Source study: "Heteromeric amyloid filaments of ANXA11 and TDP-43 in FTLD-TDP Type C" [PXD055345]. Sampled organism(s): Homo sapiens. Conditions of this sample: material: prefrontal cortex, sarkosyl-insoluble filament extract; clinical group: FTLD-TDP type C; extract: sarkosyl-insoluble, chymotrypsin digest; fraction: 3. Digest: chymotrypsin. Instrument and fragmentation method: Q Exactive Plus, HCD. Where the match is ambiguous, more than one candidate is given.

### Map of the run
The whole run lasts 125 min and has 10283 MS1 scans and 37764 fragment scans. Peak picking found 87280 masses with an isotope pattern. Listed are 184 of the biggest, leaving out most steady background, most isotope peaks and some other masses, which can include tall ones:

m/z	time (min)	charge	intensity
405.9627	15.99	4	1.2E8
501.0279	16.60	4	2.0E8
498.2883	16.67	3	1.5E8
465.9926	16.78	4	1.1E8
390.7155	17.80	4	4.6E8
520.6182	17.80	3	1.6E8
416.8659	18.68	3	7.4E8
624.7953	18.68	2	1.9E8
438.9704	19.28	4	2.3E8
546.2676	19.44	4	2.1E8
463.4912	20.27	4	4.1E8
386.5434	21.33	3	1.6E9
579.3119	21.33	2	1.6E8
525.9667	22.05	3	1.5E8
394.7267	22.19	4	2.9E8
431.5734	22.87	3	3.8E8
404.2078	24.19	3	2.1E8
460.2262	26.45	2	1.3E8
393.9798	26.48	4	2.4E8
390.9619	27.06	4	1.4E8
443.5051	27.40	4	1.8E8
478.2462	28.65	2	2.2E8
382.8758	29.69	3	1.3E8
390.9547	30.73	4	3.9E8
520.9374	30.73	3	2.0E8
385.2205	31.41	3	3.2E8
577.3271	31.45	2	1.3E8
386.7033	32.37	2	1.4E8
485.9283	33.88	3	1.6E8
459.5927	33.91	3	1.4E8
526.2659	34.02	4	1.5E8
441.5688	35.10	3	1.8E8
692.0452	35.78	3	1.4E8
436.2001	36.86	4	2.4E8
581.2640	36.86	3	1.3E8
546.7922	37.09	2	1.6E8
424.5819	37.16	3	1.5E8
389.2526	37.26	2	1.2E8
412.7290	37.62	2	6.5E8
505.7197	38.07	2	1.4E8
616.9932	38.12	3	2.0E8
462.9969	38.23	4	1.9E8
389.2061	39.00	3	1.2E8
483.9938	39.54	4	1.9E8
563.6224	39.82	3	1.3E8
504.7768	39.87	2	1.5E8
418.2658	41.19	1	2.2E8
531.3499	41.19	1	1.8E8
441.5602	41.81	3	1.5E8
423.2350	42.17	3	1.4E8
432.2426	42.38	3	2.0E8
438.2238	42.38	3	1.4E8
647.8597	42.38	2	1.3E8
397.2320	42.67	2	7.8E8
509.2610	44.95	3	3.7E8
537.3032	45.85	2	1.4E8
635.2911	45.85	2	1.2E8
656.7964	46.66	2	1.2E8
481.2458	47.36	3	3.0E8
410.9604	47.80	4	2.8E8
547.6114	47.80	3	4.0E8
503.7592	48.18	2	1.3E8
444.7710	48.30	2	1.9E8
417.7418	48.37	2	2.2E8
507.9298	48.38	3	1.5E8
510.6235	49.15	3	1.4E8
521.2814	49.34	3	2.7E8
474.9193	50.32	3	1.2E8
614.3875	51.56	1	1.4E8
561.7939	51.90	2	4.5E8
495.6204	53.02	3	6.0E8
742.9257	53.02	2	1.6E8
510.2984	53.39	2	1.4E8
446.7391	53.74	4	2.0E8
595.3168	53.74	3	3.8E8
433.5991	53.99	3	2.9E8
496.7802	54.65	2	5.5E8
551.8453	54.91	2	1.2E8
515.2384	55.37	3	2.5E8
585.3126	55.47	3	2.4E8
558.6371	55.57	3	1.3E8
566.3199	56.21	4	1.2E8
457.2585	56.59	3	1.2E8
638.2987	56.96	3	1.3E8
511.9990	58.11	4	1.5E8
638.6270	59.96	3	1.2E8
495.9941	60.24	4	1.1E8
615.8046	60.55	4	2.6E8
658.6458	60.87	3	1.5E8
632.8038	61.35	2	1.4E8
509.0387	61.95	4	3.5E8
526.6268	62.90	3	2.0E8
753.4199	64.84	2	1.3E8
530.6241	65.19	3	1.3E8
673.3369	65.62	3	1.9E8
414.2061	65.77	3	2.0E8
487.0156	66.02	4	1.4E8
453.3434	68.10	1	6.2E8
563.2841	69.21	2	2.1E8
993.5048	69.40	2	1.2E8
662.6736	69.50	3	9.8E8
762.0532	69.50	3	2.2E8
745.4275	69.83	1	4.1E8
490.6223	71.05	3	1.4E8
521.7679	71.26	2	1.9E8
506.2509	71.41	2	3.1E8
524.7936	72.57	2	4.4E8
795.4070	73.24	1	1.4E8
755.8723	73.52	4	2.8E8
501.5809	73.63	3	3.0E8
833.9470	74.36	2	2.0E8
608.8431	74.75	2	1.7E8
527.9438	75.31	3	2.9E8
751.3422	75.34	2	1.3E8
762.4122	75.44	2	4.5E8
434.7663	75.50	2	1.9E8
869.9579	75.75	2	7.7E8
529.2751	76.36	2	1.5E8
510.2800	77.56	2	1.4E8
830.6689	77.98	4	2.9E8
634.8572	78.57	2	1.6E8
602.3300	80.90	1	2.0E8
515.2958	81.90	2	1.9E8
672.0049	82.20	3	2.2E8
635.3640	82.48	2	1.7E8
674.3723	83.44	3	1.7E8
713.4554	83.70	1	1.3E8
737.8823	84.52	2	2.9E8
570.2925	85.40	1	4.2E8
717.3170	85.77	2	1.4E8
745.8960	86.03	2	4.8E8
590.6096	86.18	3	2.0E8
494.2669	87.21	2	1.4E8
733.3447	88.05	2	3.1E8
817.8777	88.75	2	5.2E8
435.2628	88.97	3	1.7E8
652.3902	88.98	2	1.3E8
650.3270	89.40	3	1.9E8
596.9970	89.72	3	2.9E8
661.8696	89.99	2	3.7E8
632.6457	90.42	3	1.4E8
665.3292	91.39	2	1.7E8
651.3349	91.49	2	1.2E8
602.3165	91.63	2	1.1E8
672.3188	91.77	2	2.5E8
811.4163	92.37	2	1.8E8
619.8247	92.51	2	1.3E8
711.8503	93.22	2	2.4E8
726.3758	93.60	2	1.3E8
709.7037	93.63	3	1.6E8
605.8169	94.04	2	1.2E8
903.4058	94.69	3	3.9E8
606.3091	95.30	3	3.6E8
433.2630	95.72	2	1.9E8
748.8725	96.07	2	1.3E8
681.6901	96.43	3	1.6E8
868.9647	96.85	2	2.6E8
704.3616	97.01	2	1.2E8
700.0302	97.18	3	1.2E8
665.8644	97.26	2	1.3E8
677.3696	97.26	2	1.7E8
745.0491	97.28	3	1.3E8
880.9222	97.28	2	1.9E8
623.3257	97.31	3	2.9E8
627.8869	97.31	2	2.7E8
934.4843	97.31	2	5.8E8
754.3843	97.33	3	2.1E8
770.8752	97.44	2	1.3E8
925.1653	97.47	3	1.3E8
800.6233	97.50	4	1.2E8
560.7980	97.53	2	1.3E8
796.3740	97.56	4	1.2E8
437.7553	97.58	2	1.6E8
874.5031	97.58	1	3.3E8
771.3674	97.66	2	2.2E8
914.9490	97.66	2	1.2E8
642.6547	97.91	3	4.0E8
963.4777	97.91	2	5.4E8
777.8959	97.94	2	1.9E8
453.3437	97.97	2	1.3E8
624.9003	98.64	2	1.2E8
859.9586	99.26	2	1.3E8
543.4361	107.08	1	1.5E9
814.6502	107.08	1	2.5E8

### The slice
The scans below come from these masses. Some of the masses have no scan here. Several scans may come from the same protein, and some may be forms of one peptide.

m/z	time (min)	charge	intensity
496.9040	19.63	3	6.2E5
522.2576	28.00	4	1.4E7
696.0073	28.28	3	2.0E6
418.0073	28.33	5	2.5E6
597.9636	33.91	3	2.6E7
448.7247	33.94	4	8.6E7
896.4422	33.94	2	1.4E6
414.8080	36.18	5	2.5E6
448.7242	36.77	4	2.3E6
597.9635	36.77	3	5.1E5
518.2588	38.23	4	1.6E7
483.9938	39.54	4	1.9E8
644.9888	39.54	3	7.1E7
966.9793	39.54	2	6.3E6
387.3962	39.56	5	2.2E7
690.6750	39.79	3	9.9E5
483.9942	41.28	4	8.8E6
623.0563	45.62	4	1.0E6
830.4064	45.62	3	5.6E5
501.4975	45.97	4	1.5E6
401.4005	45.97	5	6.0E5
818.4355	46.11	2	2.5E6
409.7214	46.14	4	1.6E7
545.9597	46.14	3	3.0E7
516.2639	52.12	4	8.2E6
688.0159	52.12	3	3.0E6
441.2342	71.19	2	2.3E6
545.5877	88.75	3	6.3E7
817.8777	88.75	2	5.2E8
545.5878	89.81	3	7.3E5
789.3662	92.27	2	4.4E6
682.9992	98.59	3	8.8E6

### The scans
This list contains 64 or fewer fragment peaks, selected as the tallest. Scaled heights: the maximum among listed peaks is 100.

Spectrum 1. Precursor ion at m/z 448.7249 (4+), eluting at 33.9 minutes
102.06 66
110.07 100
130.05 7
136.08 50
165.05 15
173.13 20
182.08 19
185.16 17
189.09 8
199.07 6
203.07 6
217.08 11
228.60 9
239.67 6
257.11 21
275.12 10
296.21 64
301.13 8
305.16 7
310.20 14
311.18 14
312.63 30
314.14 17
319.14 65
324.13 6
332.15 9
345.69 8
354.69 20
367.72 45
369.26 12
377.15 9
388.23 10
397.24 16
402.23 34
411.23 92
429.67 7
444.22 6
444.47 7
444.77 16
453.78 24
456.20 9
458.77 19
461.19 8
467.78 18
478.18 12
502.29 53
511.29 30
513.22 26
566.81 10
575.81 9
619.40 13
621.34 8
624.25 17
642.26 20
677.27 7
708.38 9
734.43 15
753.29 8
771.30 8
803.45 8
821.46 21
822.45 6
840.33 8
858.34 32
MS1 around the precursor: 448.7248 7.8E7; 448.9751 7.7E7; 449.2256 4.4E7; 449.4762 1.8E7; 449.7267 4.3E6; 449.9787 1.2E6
Top candidate: IVRLHDSISEEGHHY
Reliability: very strong, 99%
From: Calcium/calmodulin-dependent protein kinase type II subunit alpha (CAMK2A, Q9UQM7)
Fragment matches: 110.07 -> Imm-H, 411.23 -> b7^2+, 102.06 -> Imm-E, 319.14 -> y2, 502.29 -> b9-H2O^2+, 136.08 -> Imm-Y, 367.72 -> b6^2+, 402.23 -> b7-H2O^2+, 858.34 -> y7, 312.63 -> y5-H2O^2+, 511.29 -> b9^2+, 513.22 -> y4, 821.46 -> b7, 257.11 -> y4^2+, 642.26 -> y5, 458.77 -> b8-H2O^2+, 182.08 -> y1, 467.78 -> b8^2+, 185.16 -> a2, 624.25 -> y5-H2O, 734.43 -> b6, 310.20 -> b5^2+, 619.40 -> b5, 369.26 -> b3, 217.08 -> internal-SE, 275.12 -> internal-HH, 566.81 -> b10-H2O^2+, 456.20 -> y3, 377.15 -> y6-H2O^2+, 332.15 -> internal-GHH, 575.81 -> b10^2+, 228.60 -> y3^2+, 803.45 -> b7-H2O, 301.13 -> y2-H2O, 189.09 -> internal-SE-CO, 753.29 -> y6-H2O, 461.19 -> internal-EGHH, 771.30 -> y6, 840.33 -> y7-H2O, 429.67 -> y7^2+, 444.47 -> precursor-H2O^4+ 13C, 324.13 -> internal-EGH, 444.22 -> precursor-H2O^4+, 199.07 -> internal-SE-H2O, 203.07 -> internal-DS

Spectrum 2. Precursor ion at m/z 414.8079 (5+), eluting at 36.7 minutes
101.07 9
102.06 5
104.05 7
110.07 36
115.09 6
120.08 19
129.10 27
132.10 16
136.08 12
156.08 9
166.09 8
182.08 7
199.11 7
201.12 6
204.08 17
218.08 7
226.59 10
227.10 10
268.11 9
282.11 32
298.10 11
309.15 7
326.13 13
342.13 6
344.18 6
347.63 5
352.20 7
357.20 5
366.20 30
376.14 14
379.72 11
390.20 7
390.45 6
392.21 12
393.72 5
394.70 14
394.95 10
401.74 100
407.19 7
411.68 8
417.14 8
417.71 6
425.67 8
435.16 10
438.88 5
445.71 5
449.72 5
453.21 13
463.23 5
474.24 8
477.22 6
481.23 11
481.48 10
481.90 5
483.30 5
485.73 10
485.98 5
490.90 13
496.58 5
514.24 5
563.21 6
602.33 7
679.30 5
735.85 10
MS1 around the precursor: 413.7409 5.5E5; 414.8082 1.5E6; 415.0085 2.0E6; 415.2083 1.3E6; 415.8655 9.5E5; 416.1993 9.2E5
Top candidate: HC[+57.0215]HQMGVVHRDLKPENL
Reliability: very strong, 99%
From: Calcium/calmodulin-dependent protein kinase type II subunit alpha (CAMK2A, Q9UQM7) (or a close relative)
Fragment matches: 110.07 -> Imm-H, 282.11 -> b4^2+, 132.10 -> y1, 376.14 -> b6^2+, 490.90 -> b12^3+, 453.21 -> b11^3+, 298.10 -> b2, 735.85 -> b12^2+, 435.16 -> b3, 101.07 -> Imm-Q, 417.14 -> b3-H2O, 425.67 -> b7^2+, 218.08 -> b3^2+, 602.33 -> y10-NH3^2+, 104.05 -> Imm-M, 563.21 -> b4, 102.06 -> Imm-E, 347.63 -> b5^2+, 679.30 -> b11^2+

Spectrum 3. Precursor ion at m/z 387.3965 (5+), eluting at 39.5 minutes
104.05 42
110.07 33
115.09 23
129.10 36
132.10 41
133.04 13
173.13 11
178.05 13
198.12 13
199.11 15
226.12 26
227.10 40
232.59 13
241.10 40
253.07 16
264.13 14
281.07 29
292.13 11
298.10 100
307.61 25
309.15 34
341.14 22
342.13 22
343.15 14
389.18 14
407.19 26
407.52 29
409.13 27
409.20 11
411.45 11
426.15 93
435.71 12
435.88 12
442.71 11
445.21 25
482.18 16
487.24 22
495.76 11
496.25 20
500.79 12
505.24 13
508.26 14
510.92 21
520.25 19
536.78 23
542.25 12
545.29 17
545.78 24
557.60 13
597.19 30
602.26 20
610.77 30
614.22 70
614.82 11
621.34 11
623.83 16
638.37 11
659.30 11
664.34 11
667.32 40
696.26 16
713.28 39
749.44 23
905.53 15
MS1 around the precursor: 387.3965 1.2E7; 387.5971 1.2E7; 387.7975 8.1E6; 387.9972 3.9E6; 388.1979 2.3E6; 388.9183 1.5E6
Relative to scan 2, this peptide measures about 137.06 Da lighter. Shared peaks include scan 2's y1. Moved by the same mass, divided by the ion's charge: that scan's b3 to 298.10 (b2 here), b4 to 426.15 (b3 here), b6^2+ to 307.61 (b5^2+ here), b11^2+ to 610.77 (b10^2+ here), b11^3+ to 407.52 (b10^3+ here).
Top candidate: C[+57.0215]HQMGVVHRDLKPENL
Reliability: strong, 90%
From: Calcium/calmodulin-dependent protein kinase type II subunit alpha (CAMK2A, Q9UQM7) (or a close relative)
Fragment matches: 298.10 -> b2, 426.15 -> b3, 614.22 -> b5, 104.05 -> Imm-M, 132.10 -> y1, 227.10 -> internal-PE, 667.32 -> b11^2+, 713.28 -> b6, 110.07 -> Imm-H, 610.77 -> b10^2+, 597.19 -> b5-NH3, 407.52 -> b10^3+, 409.13 -> b3-NH3, 445.21 -> b11^3+, 307.61 -> b5^2+, 341.14 -> internal-PEN, 602.26 -> b10-NH3^2+, 696.26 -> b6-NH3, 199.11 -> internal-PE-CO, 508.26 -> internal-VHRD, 133.04 -> a1, 409.20 -> internal-HRD

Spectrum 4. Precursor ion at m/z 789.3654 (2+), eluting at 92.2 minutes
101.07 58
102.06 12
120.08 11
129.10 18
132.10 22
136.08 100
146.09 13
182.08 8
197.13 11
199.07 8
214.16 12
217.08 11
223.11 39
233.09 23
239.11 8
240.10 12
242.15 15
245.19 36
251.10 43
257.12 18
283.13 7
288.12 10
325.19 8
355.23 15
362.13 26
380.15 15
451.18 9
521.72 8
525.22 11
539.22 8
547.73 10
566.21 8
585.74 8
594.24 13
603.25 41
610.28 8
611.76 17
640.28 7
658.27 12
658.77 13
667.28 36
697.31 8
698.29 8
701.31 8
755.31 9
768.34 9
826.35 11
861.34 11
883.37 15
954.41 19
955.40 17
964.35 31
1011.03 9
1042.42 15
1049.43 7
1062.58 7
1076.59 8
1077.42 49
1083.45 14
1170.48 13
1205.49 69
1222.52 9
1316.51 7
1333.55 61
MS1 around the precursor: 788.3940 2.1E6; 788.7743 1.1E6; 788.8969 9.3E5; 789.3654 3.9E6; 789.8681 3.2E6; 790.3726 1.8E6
Top candidate: YSEADASHCIQQIL
Reliability: very strong, 99%
From: Calcium/calmodulin-dependent protein kinase type II subunit alpha (CAMK2A, Q9UQM7) (or a close relative)
Fragment matches: 136.08 -> Imm-Y, 1205.49 -> b11, 1333.55 -> b12, 101.07 -> Imm-Q, 1077.42 -> b10, 251.10 -> b2, 603.25 -> b11^2+, 223.11 -> a2, 245.19 -> y2, 667.28 -> b12^2+, 964.35 -> b9, 362.13 -> b3-H2O, 233.09 -> b2-H2O, 132.10 -> y1, 257.12 -> internal-QQ, 355.23 -> y3-H2O, 380.15 -> b3, 242.15 -> internal-IQ, 658.77 -> b12-NH3^2+, 594.24 -> b11-H2O^2+, 214.16 -> internal-IQ-CO, 658.27 -> b12-H2O^2+, 102.06 -> Imm-E, 861.34 -> b8, 217.08 -> internal-SE, 288.12 -> internal-SEA, 451.18 -> b4, 566.21 -> b5, 539.22 -> b10^2+, 199.07 -> internal-SE-H2O, 1049.43 -> a10

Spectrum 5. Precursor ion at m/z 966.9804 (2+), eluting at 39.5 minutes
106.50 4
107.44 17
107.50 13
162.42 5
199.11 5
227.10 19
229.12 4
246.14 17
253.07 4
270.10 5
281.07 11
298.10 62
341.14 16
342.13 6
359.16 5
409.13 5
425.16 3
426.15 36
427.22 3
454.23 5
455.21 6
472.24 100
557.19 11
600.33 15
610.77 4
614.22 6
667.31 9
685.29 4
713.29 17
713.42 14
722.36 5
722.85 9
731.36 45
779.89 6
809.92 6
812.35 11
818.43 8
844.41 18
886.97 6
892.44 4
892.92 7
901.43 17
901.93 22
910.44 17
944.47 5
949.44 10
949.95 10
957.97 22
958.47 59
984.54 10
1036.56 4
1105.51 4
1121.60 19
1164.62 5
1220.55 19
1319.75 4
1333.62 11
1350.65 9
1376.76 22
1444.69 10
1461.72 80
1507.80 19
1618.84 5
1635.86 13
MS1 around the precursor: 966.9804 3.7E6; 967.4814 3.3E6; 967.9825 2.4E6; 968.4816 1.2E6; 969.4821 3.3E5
The same neutral mass as scan 3, in a different charge state and at about the same time. Recurring here: scan 3's b2, b3, b5, b6, b10^2+ and b11^2+.
Top candidate: C[+57.0215]HQMGVVHRDLKPENL
Reliability: very strong, 99%
From: Calcium/calmodulin-dependent protein kinase type II subunit alpha (CAMK2A, Q9UQM7) (or a close relative)
Fragment matches: 472.24 -> y4, 1461.72 -> b12, 298.10 -> b2, 958.47 -> precursor-NH3^2+, 731.36 -> b12^2+, 426.15 -> b3, 957.97 -> precursor-H2O^2+, 901.93 -> b15^2+ 13C, 1376.76 -> y12, 1507.80 -> y13, 1121.60 -> y9, 1220.55 -> b10, 227.10 -> internal-PE, 844.41 -> b14^2+, 713.29 -> b6, 901.43 -> b15^2+, 246.14 -> y2, 341.14 -> internal-PEN, 600.33 -> y5, 713.42 -> y6, 1635.86 -> y14, 1333.62 -> b11, 812.35 -> b7, 557.19 -> b4, 984.54 -> y8, 1444.69 -> b12-NH3, 722.85 -> b12-NH3^2+, 667.31 -> b11^2+, 818.43 -> y14^2+, 892.92 -> b15-NH3^2+, 455.21 -> y4-NH3, 614.22 -> b5, 779.89 -> b13^2+, 809.92 -> y14-NH3^2+, 886.97 -> y15^2+, 722.36 -> b12-H2O^2+, 1618.84 -> y14-NH3, 409.13 -> b3-NH3, 454.23 -> y4-H2O, 199.11 -> internal-PE-CO, 270.10 -> a2, 610.77 -> b10^2+, 1105.51 -> b9, 229.12 -> y2-NH3, 685.29 -> a6, 1319.75 -> y11

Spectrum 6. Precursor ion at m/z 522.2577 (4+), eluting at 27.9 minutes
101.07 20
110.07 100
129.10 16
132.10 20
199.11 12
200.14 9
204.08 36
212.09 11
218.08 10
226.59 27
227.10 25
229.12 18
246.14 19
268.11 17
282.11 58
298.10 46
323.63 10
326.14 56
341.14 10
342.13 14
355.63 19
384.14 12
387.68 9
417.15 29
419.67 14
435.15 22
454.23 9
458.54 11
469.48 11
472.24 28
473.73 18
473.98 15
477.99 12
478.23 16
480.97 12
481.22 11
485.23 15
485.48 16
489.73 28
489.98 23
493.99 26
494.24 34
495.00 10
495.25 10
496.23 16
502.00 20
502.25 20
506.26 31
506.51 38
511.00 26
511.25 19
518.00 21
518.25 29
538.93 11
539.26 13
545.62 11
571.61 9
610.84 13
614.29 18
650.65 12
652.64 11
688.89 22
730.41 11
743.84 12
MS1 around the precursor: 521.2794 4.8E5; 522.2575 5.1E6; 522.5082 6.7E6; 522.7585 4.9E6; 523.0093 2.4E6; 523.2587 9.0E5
Compared with scan 2, the neutral mass is about 16.00 Da heavier. The peaks in common include scan 2's b2, b3, b3^2+, b4^2+ and y1. Shifted by that mass, divided by the ion's charge: scan 2's b5^2+ to 355.63, b6^2+ to 384.14, b11^3+ to 458.54, b12^2+ to 743.84, b12^3+ to 496.23.
Top candidate: HC[+57.0215]HQM[+15.9949]GVVHRDLKPENL
Reliability: very strong, 99%
From: Calcium/calmodulin-dependent protein kinase type II subunit alpha (CAMK2A, Q9UQM7) (or a close relative)
Fragment matches: 110.07 -> Imm-H, 282.11 -> b4^2+, 298.10 -> b2, 506.51 -> precursor-CH4SO^4+ 13C, 506.26 -> precursor-CH4SO^4+, 417.15 -> b3-H2O, 518.25 -> precursor-NH3^4+ 13C, 472.24 -> y4, 435.15 -> b3, 688.89 -> y12^2+, 518.00 -> precursor-NH3^4+, 132.10 -> y1, 101.07 -> Imm-Q, 246.14 -> y2, 355.63 -> b5^2+, 229.12 -> y2-NH3, 614.29 -> b15^3+, 496.23 -> b12^3+, 610.84 -> y10^2+, 539.26 -> b13^3+ 13C, 743.84 -> b12^2+, 384.14 -> b6^2+, 458.54 -> b11^3+, 538.93 -> b13^3+, 218.08 -> b3^2+, 341.14 -> internal-PEN, 454.23 -> y4-H2O

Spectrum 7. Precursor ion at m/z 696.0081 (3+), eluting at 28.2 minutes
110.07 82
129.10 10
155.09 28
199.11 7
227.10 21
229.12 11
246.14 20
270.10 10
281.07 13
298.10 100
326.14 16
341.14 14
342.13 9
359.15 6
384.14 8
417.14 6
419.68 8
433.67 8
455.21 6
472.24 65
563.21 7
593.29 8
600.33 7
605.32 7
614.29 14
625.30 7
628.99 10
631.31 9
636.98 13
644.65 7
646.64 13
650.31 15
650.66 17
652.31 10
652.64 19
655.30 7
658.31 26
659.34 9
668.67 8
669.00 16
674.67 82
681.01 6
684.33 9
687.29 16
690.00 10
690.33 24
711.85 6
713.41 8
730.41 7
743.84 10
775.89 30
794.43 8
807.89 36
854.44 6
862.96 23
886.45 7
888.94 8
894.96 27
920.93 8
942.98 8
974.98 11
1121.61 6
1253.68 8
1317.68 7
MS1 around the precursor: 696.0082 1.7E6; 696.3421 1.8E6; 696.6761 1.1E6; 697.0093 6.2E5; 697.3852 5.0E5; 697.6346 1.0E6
Same neutral mass as scan 6, at another charge and at about the same time. Recurring here: scan 6's b2, b6^2+, b12^2+, y2 and y4.
Top candidate: HC[+57.0215]HQM[+15.9949]GVVHRDLKPENL
Reliability: very strong, 99%
From: Calcium/calmodulin-dependent protein kinase type II subunit alpha (CAMK2A, Q9UQM7) (or a close relative)
Fragment matches: 298.10 -> b2, 110.07 -> Imm-H, 674.67 -> precursor-CH4SO^3+, 472.24 -> y4, 807.89 -> b13^2+, 894.96 -> y15^2+, 690.33 -> precursor-NH3^3+, 862.96 -> y15-CH4SO^2+, 227.10 -> internal-PE, 246.14 -> y2, 687.29 -> b11^2+, 341.14 -> internal-PEN, 229.12 -> y2-NH3, 974.98 -> y16^2+, 690.00 -> precursor-H2O^3+, 743.84 -> b12^2+, 270.10 -> a2, 942.98 -> y16-CH4SO^2+, 713.41 -> y6, 920.93 -> b15^2+, 433.67 -> b7^2+, 384.14 -> b6^2+, 886.45 -> y15-NH3^2+, 199.11 -> internal-PE-CO, 600.33 -> y5, 563.21 -> b4, 1121.61 -> y9, 455.21 -> y4-NH3, 417.14 -> b3-H2O

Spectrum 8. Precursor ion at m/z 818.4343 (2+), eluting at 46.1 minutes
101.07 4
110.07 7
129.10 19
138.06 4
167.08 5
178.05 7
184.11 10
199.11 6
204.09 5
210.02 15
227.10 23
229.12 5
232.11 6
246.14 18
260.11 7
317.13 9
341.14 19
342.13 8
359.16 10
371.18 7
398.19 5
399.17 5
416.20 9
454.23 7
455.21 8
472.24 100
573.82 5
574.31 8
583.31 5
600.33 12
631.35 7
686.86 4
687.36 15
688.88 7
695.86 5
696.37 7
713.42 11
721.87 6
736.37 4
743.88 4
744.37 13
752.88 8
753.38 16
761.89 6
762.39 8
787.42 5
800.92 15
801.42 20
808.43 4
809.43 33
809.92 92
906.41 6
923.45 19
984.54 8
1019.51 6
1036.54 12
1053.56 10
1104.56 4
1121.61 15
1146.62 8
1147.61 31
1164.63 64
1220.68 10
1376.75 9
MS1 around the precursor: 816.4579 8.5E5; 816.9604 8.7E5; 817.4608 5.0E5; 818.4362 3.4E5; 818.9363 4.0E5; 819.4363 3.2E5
Compared with scan 5, the neutral mass is about 297.09 Da lighter. The peaks in common include that scan's y2, y4, y5, y6, y8, y9 and y12. Shifted by that mass: scan 5's b4 to 260.11 (b2 here), b5 to 317.13 (b3 here), b6 to 416.20 (b4 here), b9 to 808.43 (b7 here), b10 to 923.45 (b8 here).
Top candidate: QMGVVHRDLKPENL
Reliability: very strong, 99%
From: Calcium/calmodulin-dependent protein kinase type II subunit alpha (CAMK2A, Q9UQM7) (or a close relative)
Fragment matches: 472.24 -> y4, 809.92 -> precursor-NH3^2+, 1164.63 -> b10, 809.43 -> precursor-H2O^2+, 1147.61 -> b10-NH3, 227.10 -> internal-PE, 341.14 -> internal-PEN, 923.45 -> b8, 246.14 -> y2, 687.36 -> b12-NH3^2+, 1121.61 -> y9, 744.37 -> b13-NH3^2+, 600.33 -> y5, 1036.54 -> b9, 713.42 -> y6, 1220.68 -> y10, 1376.75 -> y12, 416.20 -> b4, 317.13 -> b3, 455.21 -> y4-NH3, 752.88 -> b13^2+, 984.54 -> y8, 574.31 -> b10-NH3^2+, 1146.62 -> b10-H2O, 631.35 -> b11^2+, 454.23 -> y4-H2O, 696.37 -> b12^2+ 13C, 110.07 -> Imm-H, 260.11 -> b2, 688.88 -> y12^2+, 232.11 -> a2, 199.11 -> internal-PE-CO, 906.41 -> b8-NH3, 1019.51 -> b9-NH3, 695.86 -> b12^2+, 399.17 -> b4-NH3, 583.31 -> y5-NH3, 229.12 -> y2-NH3, 573.82 -> b10-H2O^2+, 398.19 -> b4-H2O, 101.07 -> a1, 686.86 -> b12-H2O^2+, 743.88 -> b13-H2O^2+, 808.43 -> b7, 1104.56 -> y9-NH3

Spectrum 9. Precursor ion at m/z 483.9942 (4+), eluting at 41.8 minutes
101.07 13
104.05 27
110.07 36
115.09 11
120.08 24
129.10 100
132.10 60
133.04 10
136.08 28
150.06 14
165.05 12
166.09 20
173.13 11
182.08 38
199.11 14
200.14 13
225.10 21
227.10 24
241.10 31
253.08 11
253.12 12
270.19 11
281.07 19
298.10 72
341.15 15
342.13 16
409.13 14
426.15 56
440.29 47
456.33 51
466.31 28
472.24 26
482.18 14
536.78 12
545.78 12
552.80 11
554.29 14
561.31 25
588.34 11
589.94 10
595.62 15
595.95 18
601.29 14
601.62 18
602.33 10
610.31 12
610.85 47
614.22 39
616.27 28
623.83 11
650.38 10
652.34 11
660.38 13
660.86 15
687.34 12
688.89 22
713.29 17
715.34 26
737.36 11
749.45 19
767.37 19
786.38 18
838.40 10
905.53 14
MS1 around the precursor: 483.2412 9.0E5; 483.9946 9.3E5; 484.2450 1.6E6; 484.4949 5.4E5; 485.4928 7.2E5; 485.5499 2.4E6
The same neutral mass as scan 5, at another charge, but 2 min later. Shared peaks include scan 5's b2, b3, b5, b6 and y4.
Top candidate: C[+57.0215]HQMGVVHRDLKPENL
Reliability: very strong, 99%
From: Calcium/calmodulin-dependent protein kinase type II subunit alpha (CAMK2A, Q9UQM7) (or a close relative)
Fragment matches: 298.10 -> b2, 132.10 -> y1, 426.15 -> b3, 610.85 -> y10^2+, 614.22 -> b5, 110.07 -> Imm-H, 104.05 -> Imm-M, 472.24 -> y4, 561.31 -> y9^2+, 688.89 -> y12^2+, 713.29 -> b6, 341.15 -> internal-PEN, 601.29 -> b15^3+, 409.13 -> b3-NH3, 101.07 -> Imm-Q, 660.38 -> y11^2+, 552.80 -> y9-NH3^2+, 133.04 -> a1, 602.33 -> y10-NH3^2+

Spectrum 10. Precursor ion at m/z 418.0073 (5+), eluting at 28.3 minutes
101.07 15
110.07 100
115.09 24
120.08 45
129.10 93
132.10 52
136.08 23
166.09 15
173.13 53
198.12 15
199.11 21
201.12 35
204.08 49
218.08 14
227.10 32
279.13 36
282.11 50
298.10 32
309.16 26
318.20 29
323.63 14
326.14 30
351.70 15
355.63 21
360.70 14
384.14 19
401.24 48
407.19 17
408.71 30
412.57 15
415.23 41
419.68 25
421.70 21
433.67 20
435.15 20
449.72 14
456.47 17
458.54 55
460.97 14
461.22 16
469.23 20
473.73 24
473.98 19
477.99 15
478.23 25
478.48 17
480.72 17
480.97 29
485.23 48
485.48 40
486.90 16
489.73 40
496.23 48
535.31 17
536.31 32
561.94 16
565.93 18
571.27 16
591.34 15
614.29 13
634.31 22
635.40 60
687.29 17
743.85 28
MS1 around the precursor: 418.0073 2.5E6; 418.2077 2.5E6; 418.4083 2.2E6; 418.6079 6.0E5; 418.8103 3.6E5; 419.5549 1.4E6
Same neutral mass as scan 6, at another charge and at about the same time. Shared peaks include that scan's b4^2+, b5^2+, b6^2+, b11^3+, b12^2+, b12^3+, b15^3+ and y1.
Top candidate: HC[+57.0215]HQM[+15.9949]GVVHRDLKPENL
Reliability: very strong, 99%
From: Calcium/calmodulin-dependent protein kinase type II subunit alpha (CAMK2A, Q9UQM7) (or a close relative)
Fragment matches: 110.07 -> Imm-H, 458.54 -> b11^3+, 132.10 -> y1, 282.11 -> b4^2+, 496.23 -> b12^3+, 298.10 -> b2, 743.85 -> b12^2+, 355.63 -> b5^2+, 435.15 -> b3, 433.67 -> b7^2+, 384.14 -> b6^2+, 687.29 -> b11^2+, 571.27 -> b14^3+, 101.07 -> Imm-Q, 218.08 -> b3^2+, 614.29 -> b15^3+

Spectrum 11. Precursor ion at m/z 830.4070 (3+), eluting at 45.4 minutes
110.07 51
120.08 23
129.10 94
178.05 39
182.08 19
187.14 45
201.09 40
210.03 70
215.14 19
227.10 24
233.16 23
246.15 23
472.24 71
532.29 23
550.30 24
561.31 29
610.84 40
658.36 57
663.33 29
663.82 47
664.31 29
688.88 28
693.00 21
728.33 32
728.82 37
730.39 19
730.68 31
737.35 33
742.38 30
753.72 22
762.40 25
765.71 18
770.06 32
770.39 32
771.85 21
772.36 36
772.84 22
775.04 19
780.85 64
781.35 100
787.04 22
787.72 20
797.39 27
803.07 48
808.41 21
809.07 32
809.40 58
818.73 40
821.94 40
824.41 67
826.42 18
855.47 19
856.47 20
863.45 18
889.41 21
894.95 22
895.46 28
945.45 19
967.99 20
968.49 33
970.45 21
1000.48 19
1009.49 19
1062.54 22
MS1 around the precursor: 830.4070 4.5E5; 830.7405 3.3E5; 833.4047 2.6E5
Against scan 7, this peptide measures about 403.20 Da heavier. The peaks in common include that scan's y2, y4 and y15^2+. Moved by the same mass, divided by the ion's charge: that scan's b12^2+ to 945.45 (b16^2+ here), b13^2+ to 1009.49 (b17^2+ here).
Top candidate: EAVLHC[+47.9847]HQM[+15.9949]GVVHRDLKPENL
Reliability: strong, 85%
From: Calcium/calmodulin-dependent protein kinase type II subunit alpha (CAMK2A, Q9UQM7) (or a close relative)
Fragment matches: 472.24 -> y4, 824.41 -> precursor-H2O^3+, 809.40 -> precursor-CH4SO^3+ 13C, 110.07 -> Imm-H, 201.09 -> b2, 610.84 -> y10^2+, 809.07 -> precursor-CH4SO^3+, 561.31 -> y9^2+, 688.88 -> y12^2+, 895.46 -> y15^2+ 13C, 762.40 -> y13^2+, 550.30 -> b5, 246.15 -> y2, 532.29 -> b5-H2O, 894.95 -> y15^2+, 970.45 -> y16^2+, 1000.48 -> b17-H2O^2+, 1009.49 -> b17^2+, 945.45 -> b16^2+, 826.42 -> y14^2+

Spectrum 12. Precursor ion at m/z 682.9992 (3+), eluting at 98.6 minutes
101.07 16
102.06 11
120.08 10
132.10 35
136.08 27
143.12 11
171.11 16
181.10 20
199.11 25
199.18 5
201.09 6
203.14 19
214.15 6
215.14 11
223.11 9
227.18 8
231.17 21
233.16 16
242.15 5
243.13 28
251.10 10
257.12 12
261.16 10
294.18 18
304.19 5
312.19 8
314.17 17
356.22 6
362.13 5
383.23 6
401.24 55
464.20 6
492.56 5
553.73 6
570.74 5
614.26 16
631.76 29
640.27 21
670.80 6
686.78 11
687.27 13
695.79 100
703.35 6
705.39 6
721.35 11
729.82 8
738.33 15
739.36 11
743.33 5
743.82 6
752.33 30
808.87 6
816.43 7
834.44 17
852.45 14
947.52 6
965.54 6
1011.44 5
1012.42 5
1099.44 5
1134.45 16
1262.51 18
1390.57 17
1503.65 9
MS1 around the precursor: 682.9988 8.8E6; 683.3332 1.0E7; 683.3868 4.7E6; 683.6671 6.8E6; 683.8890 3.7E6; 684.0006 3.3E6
Top candidate: YSEADASHC[+57.0215]IQQILEAVL
Reliability: very strong, 99%
From: Calcium/calmodulin-dependent protein kinase type II subunit alpha (CAMK2A, Q9UQM7) (or a close relative)
Fragment matches: 695.79 -> b12^2+, 132.10 -> y1, 752.33 -> b13^2+, 631.76 -> b11^2+, 243.13 -> internal-LE, 136.08 -> Imm-Y, 231.17 -> y2, 1262.51 -> b11, 1390.57 -> b12, 314.17 -> internal-LEA, 171.11 -> internal-AV, 101.07 -> Imm-Q, 1134.45 -> b10, 687.27 -> b12-NH3^2+, 257.12 -> internal-QQ, 686.78 -> b12-H2O^2+, 215.14 -> internal-LE-CO, 102.06 -> Imm-E, 143.12 -> internal-AV-CO, 251.10 -> b2, 1503.65 -> b13, 223.11 -> a2, 227.18 -> internal-IL, 808.87 -> b14^2+, 743.82 -> b13-NH3^2+, 356.22 -> internal-ILE, 201.09 -> internal-EA, 214.15 -> internal-IQ-CO, 743.33 -> b13-H2O^2+, 242.15 -> internal-IQ, 199.18 -> internal-IL-CO, 362.13 -> b3-H2O

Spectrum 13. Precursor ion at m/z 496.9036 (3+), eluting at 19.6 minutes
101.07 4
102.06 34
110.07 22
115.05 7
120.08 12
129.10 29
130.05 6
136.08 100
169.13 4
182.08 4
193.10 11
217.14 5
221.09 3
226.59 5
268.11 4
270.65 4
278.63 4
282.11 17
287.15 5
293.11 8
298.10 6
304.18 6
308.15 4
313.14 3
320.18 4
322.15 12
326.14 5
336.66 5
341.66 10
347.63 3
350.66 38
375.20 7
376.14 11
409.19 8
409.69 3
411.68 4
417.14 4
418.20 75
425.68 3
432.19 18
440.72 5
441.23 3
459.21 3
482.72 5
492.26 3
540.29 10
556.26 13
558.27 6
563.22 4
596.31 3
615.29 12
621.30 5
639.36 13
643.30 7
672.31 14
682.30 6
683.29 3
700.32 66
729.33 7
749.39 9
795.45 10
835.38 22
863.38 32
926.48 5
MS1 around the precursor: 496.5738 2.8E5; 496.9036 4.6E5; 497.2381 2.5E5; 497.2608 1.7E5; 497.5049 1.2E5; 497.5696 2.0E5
Relative to scan 2, this peptide measures about 581.31 Da lighter. The peaks in common include scan 2's b2, b4, b4^2+, b5^2+, b6^2+ and b7^2+.
Top candidate: HC[+57.0215]HQMGVVHRDL
Reliability: strong, 90%
From: Calcium/calmodulin-dependent protein kinase type II subunit alpha (CAMK2A, Q9UQM7) (or a close relative)
Fragment matches: 110.07 -> Imm-H, 282.11 -> b4^2+, 639.36 -> y5, 376.14 -> b6^2+, 795.45 -> y7, 540.29 -> y4, 298.10 -> b2, 926.48 -> y8, 101.07 -> Imm-Q, 270.65 -> y4^2+, 320.18 -> y5^2+, 417.14 -> b3-H2O, 563.22 -> b4, 347.63 -> b5^2+, 425.68 -> b7^2+, 596.31 -> y10^2+

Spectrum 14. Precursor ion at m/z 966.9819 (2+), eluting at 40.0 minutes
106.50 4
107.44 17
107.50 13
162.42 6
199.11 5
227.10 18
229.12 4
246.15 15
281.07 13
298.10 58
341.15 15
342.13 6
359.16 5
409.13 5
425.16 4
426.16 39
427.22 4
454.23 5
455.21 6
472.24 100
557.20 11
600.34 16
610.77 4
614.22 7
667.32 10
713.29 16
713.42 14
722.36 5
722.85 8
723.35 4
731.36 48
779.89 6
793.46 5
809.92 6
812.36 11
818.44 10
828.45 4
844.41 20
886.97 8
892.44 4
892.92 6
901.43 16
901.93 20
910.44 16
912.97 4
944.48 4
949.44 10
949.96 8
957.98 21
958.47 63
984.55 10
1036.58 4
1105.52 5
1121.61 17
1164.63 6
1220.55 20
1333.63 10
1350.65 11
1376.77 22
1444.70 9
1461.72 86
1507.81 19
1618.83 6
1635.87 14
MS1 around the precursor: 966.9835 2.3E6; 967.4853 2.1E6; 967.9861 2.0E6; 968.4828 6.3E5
The same neutral mass as scan 9, at another charge, but 2 min earlier. The peaks in common include scan 9's b2, b3, b5, b6 and y4.
Top candidate: C[+57.0215]HQMGVVHRDLKPENL
Reliability: very strong, 99%
From: Calcium/calmodulin-dependent protein kinase type II subunit alpha (CAMK2A, Q9UQM7) (or a close relative)
Fragment matches: 472.24 -> y4, 1461.72 -> b12, 958.47 -> precursor-NH3^2+, 298.10 -> b2, 731.36 -> b12^2+, 426.16 -> b3, 1376.77 -> y12, 957.98 -> precursor-H2O^2+, 901.93 -> b15^2+ 13C, 1220.55 -> b10, 844.41 -> b14^2+, 1507.81 -> y13, 227.10 -> internal-PE, 1121.61 -> y9, 901.43 -> b15^2+, 600.34 -> y5, 713.29 -> b6, 246.15 -> y2, 341.15 -> internal-PEN, 1635.87 -> y14, 713.42 -> y6, 557.20 -> b4, 812.36 -> b7, 667.32 -> b11^2+, 1333.63 -> b11, 984.55 -> y8, 818.44 -> y14^2+, 1444.70 -> b12-NH3, 722.85 -> b12-NH3^2+, 886.97 -> y15^2+, 614.22 -> b5, 809.92 -> y14-NH3^2+, 1618.83 -> y14-NH3, 779.89 -> b13^2+, 892.92 -> b15-NH3^2+, 455.21 -> y4-NH3, 409.13 -> b3-NH3, 1105.52 -> b9, 199.11 -> internal-PE-CO, 454.23 -> y4-H2O, 722.36 -> b12-H2O^2+, 610.77 -> b10^2+, 828.45 -> y7, 229.12 -> y2-NH3

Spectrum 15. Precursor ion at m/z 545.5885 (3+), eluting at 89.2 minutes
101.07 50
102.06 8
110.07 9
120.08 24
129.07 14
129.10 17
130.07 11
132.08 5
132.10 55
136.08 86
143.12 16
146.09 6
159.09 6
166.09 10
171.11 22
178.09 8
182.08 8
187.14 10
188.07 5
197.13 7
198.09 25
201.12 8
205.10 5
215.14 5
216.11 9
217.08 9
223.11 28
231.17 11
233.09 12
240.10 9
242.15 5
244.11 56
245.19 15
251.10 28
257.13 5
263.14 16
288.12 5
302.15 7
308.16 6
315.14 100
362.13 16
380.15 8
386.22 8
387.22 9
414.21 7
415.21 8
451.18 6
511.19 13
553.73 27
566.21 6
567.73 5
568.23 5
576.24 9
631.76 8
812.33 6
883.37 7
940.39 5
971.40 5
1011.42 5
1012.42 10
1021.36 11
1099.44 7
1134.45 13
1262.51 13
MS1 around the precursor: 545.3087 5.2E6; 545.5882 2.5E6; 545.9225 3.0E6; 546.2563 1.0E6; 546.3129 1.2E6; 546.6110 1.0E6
Against scan 4, the neutral mass is about 57.03 Da heavier. Shared peaks include scan 4's b2, b3, b4, b5, y1 and y2. Shifted by that mass, divided by the ion's charge: scan 4's b9 to 1021.36, b10 to 1134.45, b10^2+ to 567.73, b11 to 1262.51, b11^2+ to 631.76.
Top candidate: YSEADASHC[+57.0215]IQQIL
Reliability: very strong, 99%
From: Calcium/calmodulin-dependent protein kinase type II subunit alpha (CAMK2A, Q9UQM7) (or a close relative)
Fragment matches: 136.08 -> Imm-Y, 132.10 -> y1, 101.07 -> Imm-Q, 251.10 -> b2, 223.11 -> a2, 362.13 -> b3-H2O, 245.19 -> y2, 1262.51 -> b11, 1134.45 -> b10, 511.19 -> b9^2+, 233.09 -> b2-H2O, 1021.36 -> b9, 110.07 -> Imm-H, 631.76 -> b11^2+, 102.06 -> Imm-E, 380.15 -> b3, 451.18 -> b4, 566.21 -> b5, 568.23 -> b10^2+ 13C, 288.12 -> internal-SEA, 567.73 -> b10^2+

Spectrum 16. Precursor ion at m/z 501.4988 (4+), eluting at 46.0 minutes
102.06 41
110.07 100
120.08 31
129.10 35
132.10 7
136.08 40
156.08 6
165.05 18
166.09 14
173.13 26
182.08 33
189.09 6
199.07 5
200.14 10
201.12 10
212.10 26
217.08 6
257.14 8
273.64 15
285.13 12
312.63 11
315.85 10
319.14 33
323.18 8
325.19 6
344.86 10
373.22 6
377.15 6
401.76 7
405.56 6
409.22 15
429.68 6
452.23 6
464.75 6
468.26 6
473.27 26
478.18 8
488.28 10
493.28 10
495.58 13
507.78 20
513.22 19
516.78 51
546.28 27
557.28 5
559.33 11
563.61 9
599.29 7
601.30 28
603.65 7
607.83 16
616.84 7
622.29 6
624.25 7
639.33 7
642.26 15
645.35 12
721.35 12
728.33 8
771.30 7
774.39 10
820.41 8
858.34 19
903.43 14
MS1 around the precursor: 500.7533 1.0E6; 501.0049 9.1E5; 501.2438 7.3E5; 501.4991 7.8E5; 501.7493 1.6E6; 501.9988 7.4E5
Against scan 1, the neutral mass is about 211.10 Da heavier. Shared peaks include scan 1's y1, y2, y4, y5, y6, y7 and y7^2+. Shifted by that mass, divided by the ion's charge: that scan's b6^2+ to 473.27 (b8^2+ here), b7^2+ to 516.78 (b9^2+ here), b9^2+ to 616.84 (b11^2+ here).
Top candidate: PNIVRLHDSISEEGHHY
Reliability: very strong, 99%
From: Calcium/calmodulin-dependent protein kinase type II subunit alpha (CAMK2A, Q9UQM7)
Fragment matches: 110.07 -> Imm-H, 516.78 -> b9^2+, 102.06 -> Imm-E, 136.08 -> Imm-Y, 319.14 -> y2, 182.08 -> y1, 473.27 -> b8^2+, 173.13 -> internal-SI-CO, 212.10 -> b2, 507.78 -> b9-H2O^2+, 513.22 -> y4, 858.34 -> y7, 607.83 -> b11-H2O^2+, 642.26 -> y5, 312.63 -> y5-H2O^2+, 201.12 -> internal-SI, 344.86 -> b9^3+, 774.39 -> b14^2+, 315.85 -> b8^3+, 771.30 -> y6, 616.84 -> b11^2+, 624.25 -> y5-H2O, 377.15 -> y6-H2O^2+, 217.08 -> internal-SE, 325.19 -> b3, 189.09 -> internal-SE-CO, 464.75 -> b8-NH3^2+, 429.68 -> y7^2+, 199.07 -> internal-SE-H2O

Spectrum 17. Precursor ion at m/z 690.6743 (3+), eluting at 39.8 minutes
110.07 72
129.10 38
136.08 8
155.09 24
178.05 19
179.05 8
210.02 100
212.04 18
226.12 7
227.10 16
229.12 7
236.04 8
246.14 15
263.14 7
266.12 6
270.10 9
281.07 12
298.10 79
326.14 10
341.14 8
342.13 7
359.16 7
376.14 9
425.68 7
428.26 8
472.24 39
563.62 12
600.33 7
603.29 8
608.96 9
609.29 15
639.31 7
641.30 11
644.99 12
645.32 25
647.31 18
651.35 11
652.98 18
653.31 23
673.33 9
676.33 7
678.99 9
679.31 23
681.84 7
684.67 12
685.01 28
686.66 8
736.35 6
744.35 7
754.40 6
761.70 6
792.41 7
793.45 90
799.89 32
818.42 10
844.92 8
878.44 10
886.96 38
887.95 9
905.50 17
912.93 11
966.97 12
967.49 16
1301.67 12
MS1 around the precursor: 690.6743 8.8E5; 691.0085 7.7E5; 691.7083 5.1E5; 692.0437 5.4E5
The same neutral mass as scan 2, in a different charge state, but 3 min later. Recurring here: that scan's b2, b6^2+, b7^2+ and b11^2+.
Top candidate: HC[+57.0215]HQMGVVHRDLKPENL
Reliability: very strong, 99%
From: Calcium/calmodulin-dependent protein kinase type II subunit alpha (CAMK2A, Q9UQM7) (or a close relative)
Fragment matches: 298.10 -> b2, 110.07 -> Imm-H, 472.24 -> y4, 886.96 -> y15^2+, 799.89 -> b13^2+, 685.01 -> precursor-NH3^3+, 645.32 -> y16^3+ 13C, 679.31 -> b11^2+, 246.14 -> y2, 684.67 -> precursor-H2O^3+, 644.99 -> y16^3+, 966.97 -> y16^2+, 912.93 -> b15^2+, 818.42 -> y14^2+, 878.44 -> y15-NH3^2+, 270.10 -> a2, 376.14 -> b6^2+, 341.14 -> internal-PEN, 600.33 -> y5, 425.68 -> b7^2+, 229.12 -> y2-NH3, 754.40 -> y13^2+

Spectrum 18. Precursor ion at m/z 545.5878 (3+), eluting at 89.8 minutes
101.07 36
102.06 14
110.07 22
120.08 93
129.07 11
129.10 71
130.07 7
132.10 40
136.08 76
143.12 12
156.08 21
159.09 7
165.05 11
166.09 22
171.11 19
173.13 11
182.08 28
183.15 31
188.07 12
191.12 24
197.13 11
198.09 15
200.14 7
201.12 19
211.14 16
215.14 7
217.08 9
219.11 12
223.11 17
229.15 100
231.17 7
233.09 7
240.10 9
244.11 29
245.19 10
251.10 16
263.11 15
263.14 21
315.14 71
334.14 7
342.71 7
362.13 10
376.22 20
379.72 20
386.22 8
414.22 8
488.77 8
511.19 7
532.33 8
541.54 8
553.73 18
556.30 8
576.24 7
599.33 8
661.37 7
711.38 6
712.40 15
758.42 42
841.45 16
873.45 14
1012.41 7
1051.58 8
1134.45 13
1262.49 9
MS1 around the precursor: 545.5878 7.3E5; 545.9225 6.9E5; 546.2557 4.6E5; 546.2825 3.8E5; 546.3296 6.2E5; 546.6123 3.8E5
The same precursor as scan 15. Recurring here: scan 15's b2, b9^2+, b10, y1 and y2.
Top candidate: YSEADASHC[+57.0215]IQQIL
Reliability: strong, 90%
From: Calcium/calmodulin-dependent protein kinase type II subunit alpha (CAMK2A, Q9UQM7) (or a close relative)
Fragment matches: 136.08 -> Imm-Y, 132.10 -> y1, 101.07 -> Imm-Q, 110.07 -> Imm-H, 223.11 -> a2, 251.10 -> b2, 102.06 -> Imm-E, 1134.45 -> b10, 362.13 -> b3-H2O, 245.19 -> y2, 511.19 -> b9^2+, 233.09 -> b2-H2O

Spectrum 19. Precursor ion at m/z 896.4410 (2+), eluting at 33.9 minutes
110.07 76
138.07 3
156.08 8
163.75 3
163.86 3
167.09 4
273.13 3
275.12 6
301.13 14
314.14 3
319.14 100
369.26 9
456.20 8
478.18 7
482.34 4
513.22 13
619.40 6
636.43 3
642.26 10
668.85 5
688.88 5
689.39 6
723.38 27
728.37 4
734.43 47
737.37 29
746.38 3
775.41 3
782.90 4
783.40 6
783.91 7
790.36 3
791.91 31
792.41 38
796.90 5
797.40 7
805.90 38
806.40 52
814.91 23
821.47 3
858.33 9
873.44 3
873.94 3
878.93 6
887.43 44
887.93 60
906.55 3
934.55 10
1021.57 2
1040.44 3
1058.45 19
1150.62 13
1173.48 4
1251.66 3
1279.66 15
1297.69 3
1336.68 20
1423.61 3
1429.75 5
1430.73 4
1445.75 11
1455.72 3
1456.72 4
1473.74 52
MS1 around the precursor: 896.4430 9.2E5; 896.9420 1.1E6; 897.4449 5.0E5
Same neutral mass as scan 1, at another charge and at about the same time. The peaks in common include that scan's b5, b6, b7, y2, y3, y4, y5 and y7.
Top candidate: IVRLHDSISEEGHHY
Reliability: very strong, 99%
From: Calcium/calmodulin-dependent protein kinase type II subunit alpha (CAMK2A, Q9UQM7)
Fragment matches: 319.14 -> y2, 110.07 -> Imm-H, 887.93 -> precursor-NH3^2+, 806.40 -> b14^2+ 13C, 1473.74 -> b13, 734.43 -> b6, 887.43 -> precursor-H2O^2+, 805.90 -> b14^2+, 737.37 -> b13^2+, 1336.68 -> b12, 1058.45 -> y9, 1279.66 -> b11, 301.13 -> y2-H2O, 513.22 -> y4, 1150.62 -> b10, 1445.75 -> a13, 934.55 -> b8, 642.26 -> y5, 369.26 -> b3, 858.33 -> y7, 456.20 -> y3, 797.40 -> b14-NH3^2+, 619.40 -> b5, 275.12 -> internal-HH, 796.90 -> b14-H2O^2+, 668.85 -> b12^2+, 1173.48 -> y10, 482.34 -> b4, 728.37 -> b13-H2O^2+, 1456.72 -> b13-NH3, 906.55 -> a8, 1423.61 -> y12, 1455.72 -> b13-H2O, 1251.66 -> a11, 1040.44 -> y9-H2O, 790.36 -> y13^2+, 821.47 -> b7, 1021.57 -> b9

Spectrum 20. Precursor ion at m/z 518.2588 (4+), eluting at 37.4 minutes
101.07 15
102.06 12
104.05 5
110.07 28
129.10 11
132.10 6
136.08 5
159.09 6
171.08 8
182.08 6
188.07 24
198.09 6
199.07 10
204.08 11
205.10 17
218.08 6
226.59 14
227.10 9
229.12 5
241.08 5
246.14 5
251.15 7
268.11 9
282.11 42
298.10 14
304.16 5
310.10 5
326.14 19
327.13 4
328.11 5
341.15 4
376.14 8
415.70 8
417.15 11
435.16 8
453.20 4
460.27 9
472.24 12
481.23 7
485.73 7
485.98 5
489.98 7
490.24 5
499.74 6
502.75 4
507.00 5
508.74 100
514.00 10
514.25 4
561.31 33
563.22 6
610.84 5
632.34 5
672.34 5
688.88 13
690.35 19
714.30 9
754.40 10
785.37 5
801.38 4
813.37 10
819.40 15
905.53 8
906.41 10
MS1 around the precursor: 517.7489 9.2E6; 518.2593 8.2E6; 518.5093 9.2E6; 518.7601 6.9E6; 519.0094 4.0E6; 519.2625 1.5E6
The same neutral mass as scan 2, at another charge. Shared peaks include scan 2's b2, b3, b3^2+, b4, b4^2+, b6^2+, b11^3+ and y1.
Top candidate: HC[+57.0215]HQMGVVHRDLKPENL
Reliability: very strong, 99%
From: Calcium/calmodulin-dependent protein kinase type II subunit alpha (CAMK2A, Q9UQM7) (or a close relative)
Fragment matches: 282.11 -> b4^2+, 110.07 -> Imm-H, 101.07 -> Imm-Q, 298.10 -> b2, 688.88 -> y12^2+, 102.06 -> Imm-E, 472.24 -> y4, 417.15 -> b3-H2O, 754.40 -> y13^2+, 514.00 -> precursor-NH3^4+, 435.16 -> b3, 376.14 -> b6^2+, 563.22 -> b4, 218.08 -> b3^2+, 132.10 -> y1, 229.12 -> y2-NH3, 104.05 -> Imm-M, 610.84 -> y10^2+, 246.14 -> y2, 453.20 -> b11^3+, 341.15 -> internal-PEN, 514.25 -> precursor-NH3^4+ 13C

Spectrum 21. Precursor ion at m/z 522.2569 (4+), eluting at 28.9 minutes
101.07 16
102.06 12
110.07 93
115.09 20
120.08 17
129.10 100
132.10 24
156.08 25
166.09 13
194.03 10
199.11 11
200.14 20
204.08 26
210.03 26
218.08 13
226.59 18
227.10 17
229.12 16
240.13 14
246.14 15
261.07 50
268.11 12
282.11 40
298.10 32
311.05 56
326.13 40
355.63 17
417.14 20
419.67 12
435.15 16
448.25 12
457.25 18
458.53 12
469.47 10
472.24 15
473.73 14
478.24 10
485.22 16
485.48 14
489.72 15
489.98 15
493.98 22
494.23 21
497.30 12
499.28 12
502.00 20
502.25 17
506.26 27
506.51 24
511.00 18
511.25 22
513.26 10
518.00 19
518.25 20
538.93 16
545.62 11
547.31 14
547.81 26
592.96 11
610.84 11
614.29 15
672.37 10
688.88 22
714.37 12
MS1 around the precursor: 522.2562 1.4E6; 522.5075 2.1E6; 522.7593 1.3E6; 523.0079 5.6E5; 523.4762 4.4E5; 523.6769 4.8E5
Same neutral mass as scan 10, at another charge. The peaks in common include scan 10's b2, b3, b3^2+, b4^2+, b5^2+, b11^3+, b15^3+ and y1.
Top candidate: HC[+57.0215]HQM[+15.9949]GVVHRDLKPENL
Reliability: very strong, 99%
From: Calcium/calmodulin-dependent protein kinase type II subunit alpha (CAMK2A, Q9UQM7) (or a close relative)
Fragment matches: 110.07 -> Imm-H, 282.11 -> b4^2+, 298.10 -> b2, 506.26 -> precursor-CH4SO^4+, 506.51 -> precursor-CH4SO^4+ 13C, 132.10 -> y1, 688.88 -> y12^2+, 518.25 -> precursor-NH3^4+ 13C, 417.14 -> b3-H2O, 518.00 -> precursor-NH3^4+, 355.63 -> b5^2+, 538.93 -> b13^3+, 101.07 -> Imm-Q, 435.15 -> b3, 229.12 -> y2-NH3, 614.29 -> b15^3+, 472.24 -> y4, 246.14 -> y2, 218.08 -> b3^2+, 458.53 -> b11^3+, 102.06 -> Imm-E, 610.84 -> y10^2+

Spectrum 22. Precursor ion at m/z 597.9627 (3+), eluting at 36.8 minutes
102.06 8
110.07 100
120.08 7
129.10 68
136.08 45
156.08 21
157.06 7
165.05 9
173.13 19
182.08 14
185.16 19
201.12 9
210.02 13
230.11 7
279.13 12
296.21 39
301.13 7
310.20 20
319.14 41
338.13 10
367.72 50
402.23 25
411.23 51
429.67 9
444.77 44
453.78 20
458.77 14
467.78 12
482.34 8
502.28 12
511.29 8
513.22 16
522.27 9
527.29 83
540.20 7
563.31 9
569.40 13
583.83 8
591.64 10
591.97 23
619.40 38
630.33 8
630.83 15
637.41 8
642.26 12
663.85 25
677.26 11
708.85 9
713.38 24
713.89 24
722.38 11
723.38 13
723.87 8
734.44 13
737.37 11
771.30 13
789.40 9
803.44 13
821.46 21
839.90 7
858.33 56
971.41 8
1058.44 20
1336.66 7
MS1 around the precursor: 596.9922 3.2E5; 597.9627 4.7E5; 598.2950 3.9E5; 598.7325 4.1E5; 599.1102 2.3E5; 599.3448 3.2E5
The same neutral mass as scan 19, at another charge, but 3 min later. Shared peaks include that scan's b5, b7, b13^2+, y2, y4, y5, y7 and y9.
Top candidate: IVRLHDSISEEGHHY
Reliability: very strong, 99%
From: Calcium/calmodulin-dependent protein kinase type II subunit alpha (CAMK2A, Q9UQM7)
Fragment matches: 110.07 -> Imm-H, 858.33 -> y7, 411.23 -> b7^2+, 367.72 -> b6^2+, 136.08 -> Imm-Y, 319.14 -> y2, 619.40 -> b5, 402.23 -> b7-H2O^2+, 821.46 -> b7, 1058.44 -> y9, 310.20 -> b5^2+, 185.16 -> a2, 173.13 -> internal-SI-CO, 513.22 -> y4, 182.08 -> y1, 458.77 -> b8-H2O^2+, 771.30 -> y6, 467.78 -> b8^2+, 502.28 -> b9-H2O^2+, 642.26 -> y5, 737.37 -> b13^2+, 201.12 -> internal-SI, 429.67 -> y7^2+, 102.06 -> Imm-E, 511.29 -> b9^2+, 971.41 -> y8, 482.34 -> b4, 301.13 -> y2-H2O, 839.90 -> y14^2+

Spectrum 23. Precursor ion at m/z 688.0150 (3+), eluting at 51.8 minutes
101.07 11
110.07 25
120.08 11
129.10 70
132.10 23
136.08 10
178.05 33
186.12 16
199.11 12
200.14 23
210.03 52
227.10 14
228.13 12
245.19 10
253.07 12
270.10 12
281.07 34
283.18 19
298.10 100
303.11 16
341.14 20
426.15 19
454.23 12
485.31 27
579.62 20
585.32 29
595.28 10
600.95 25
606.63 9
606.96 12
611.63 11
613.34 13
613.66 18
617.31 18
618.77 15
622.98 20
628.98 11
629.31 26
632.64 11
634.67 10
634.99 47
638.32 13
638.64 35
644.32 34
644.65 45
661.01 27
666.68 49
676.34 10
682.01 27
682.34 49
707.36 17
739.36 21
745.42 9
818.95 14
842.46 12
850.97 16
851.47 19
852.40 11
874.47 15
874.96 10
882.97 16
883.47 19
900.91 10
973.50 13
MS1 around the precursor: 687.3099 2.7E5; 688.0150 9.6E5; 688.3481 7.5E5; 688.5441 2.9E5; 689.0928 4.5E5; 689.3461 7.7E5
Compared with scan 14, this peptide measures about 129.07 Da heavier. Recurring here: that scan's b2 and b3. Moved by the same mass, divided by the ion's charge: scan 14's y14^2+ to 882.97 (y15^2+ here).
Top candidate: C[+57.0215]HQM[+15.9949]GVVHRDLKPENLL
Reliability: very strong, 99%
From: Calcium/calmodulin-dependent protein kinase type II subunit alpha (CAMK2A, Q9UQM7) (or a close relative)
Fragment matches: 298.10 -> b2, 666.68 -> precursor-CH4SO^3+, 682.34 -> precursor-NH3^3+, 585.32 -> y5, 682.01 -> precursor-H2O^3+, 110.07 -> Imm-H, 132.10 -> y1, 739.36 -> b12^2+, 341.14 -> internal-PEN, 426.15 -> b3, 883.47 -> y15^2+ 13C, 851.47 -> y15-CH4SO^2+ 13C, 850.97 -> y15-CH4SO^2+, 882.97 -> y15^2+, 618.77 -> b10^2+, 818.95 -> y14^2+, 270.10 -> a2, 454.23 -> internal-PENL, 852.40 -> b14^2+, 101.07 -> Imm-Q, 245.19 -> y2, 634.67 -> y16^3+, 900.91 -> b15-NH3^2+, 745.42 -> y13^2+

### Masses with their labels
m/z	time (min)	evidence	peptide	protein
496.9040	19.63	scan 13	HC[+57.0215]HQMGVVHRDL	CAMK2A (or a close relative)
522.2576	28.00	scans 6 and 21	HC[+57.0215]HQM[+15.9949]GVVHRDLKPENL	CAMK2A (or a close relative)
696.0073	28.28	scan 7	HC[+57.0215]HQM[+15.9949]GVVHRDLKPENL	CAMK2A (or a close relative)
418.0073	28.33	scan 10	HC[+57.0215]HQM[+15.9949]GVVHRDLKPENL	CAMK2A (or a close relative)
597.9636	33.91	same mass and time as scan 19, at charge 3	IVRLHDSISEEGHHY	CAMK2A
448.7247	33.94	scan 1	IVRLHDSISEEGHHY	CAMK2A
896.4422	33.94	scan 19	IVRLHDSISEEGHHY	CAMK2A
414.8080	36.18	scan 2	HC[+57.0215]HQMGVVHRDLKPENL	CAMK2A (or a close relative)
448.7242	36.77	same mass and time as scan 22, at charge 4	IVRLHDSISEEGHHY	CAMK2A
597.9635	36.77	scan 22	IVRLHDSISEEGHHY	CAMK2A
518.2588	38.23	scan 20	HC[+57.0215]HQMGVVHRDLKPENL	CAMK2A (or a close relative)
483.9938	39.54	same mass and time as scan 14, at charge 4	C[+57.0215]HQMGVVHRDLKPENL	CAMK2A (or a close relative)
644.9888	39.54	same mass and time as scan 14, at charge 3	C[+57.0215]HQMGVVHRDLKPENL	CAMK2A (or a close relative)
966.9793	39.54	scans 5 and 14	C[+57.0215]HQMGVVHRDLKPENL	CAMK2A (or a close relative)
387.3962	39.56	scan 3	C[+57.0215]HQMGVVHRDLKPENL	CAMK2A (or a close relative)
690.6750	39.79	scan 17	HC[+57.0215]HQMGVVHRDLKPENL	CAMK2A (or a close relative)
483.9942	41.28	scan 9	C[+57.0215]HQMGVVHRDLKPENL	CAMK2A (or a close relative)
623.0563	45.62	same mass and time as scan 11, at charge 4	EAVLHC[+47.9847]HQM[+15.9949]GVVHRDLKPENL	CAMK2A (or a close relative)
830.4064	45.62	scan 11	EAVLHC[+47.9847]HQM[+15.9949]GVVHRDLKPENL	CAMK2A (or a close relative)
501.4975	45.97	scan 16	PNIVRLHDSISEEGHHY	CAMK2A
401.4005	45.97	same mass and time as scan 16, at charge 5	PNIVRLHDSISEEGHHY	CAMK2A
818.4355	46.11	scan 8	QMGVVHRDLKPENL	CAMK2A (or a close relative)
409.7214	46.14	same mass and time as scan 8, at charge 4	QMGVVHRDLKPENL	CAMK2A (or a close relative)
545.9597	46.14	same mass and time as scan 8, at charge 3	QMGVVHRDLKPENL	CAMK2A (or a close relative)
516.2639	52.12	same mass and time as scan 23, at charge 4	C[+57.0215]HQM[+15.9949]GVVHRDLKPENLL	CAMK2A (or a close relative)
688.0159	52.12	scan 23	C[+57.0215]HQM[+15.9949]GVVHRDLKPENLL	CAMK2A (or a close relative)
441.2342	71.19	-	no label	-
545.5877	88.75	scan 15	YSEADASHC[+57.0215]IQQIL	CAMK2A (or a close relative)
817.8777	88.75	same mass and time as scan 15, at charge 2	YSEADASHC[+57.0215]IQQIL	CAMK2A (or a close relative)
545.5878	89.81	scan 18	YSEADASHC[+57.0215]IQQIL	CAMK2A (or a close relative)
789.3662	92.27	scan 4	YSEADASHCIQQIL	CAMK2A (or a close relative)
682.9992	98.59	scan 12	YSEADASHC[+57.0215]IQQILEAVL	CAMK2A (or a close relative)

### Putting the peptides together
- Scans 1, 2, 3, 4, 5, 6, 7, 8, 9, 10, 11, 12, 13, 14, 15, 16, 17, 18, 19, 20, 21, 22 and 23: 10 peptides of Calcium/calmodulin-dependent protein kinase type II subunit alpha (CAMK2A, Q9UQM7). These scans cover residues 70-86 and 107-142 of its 478 residues. 8 of the peptides could also come from a close relative.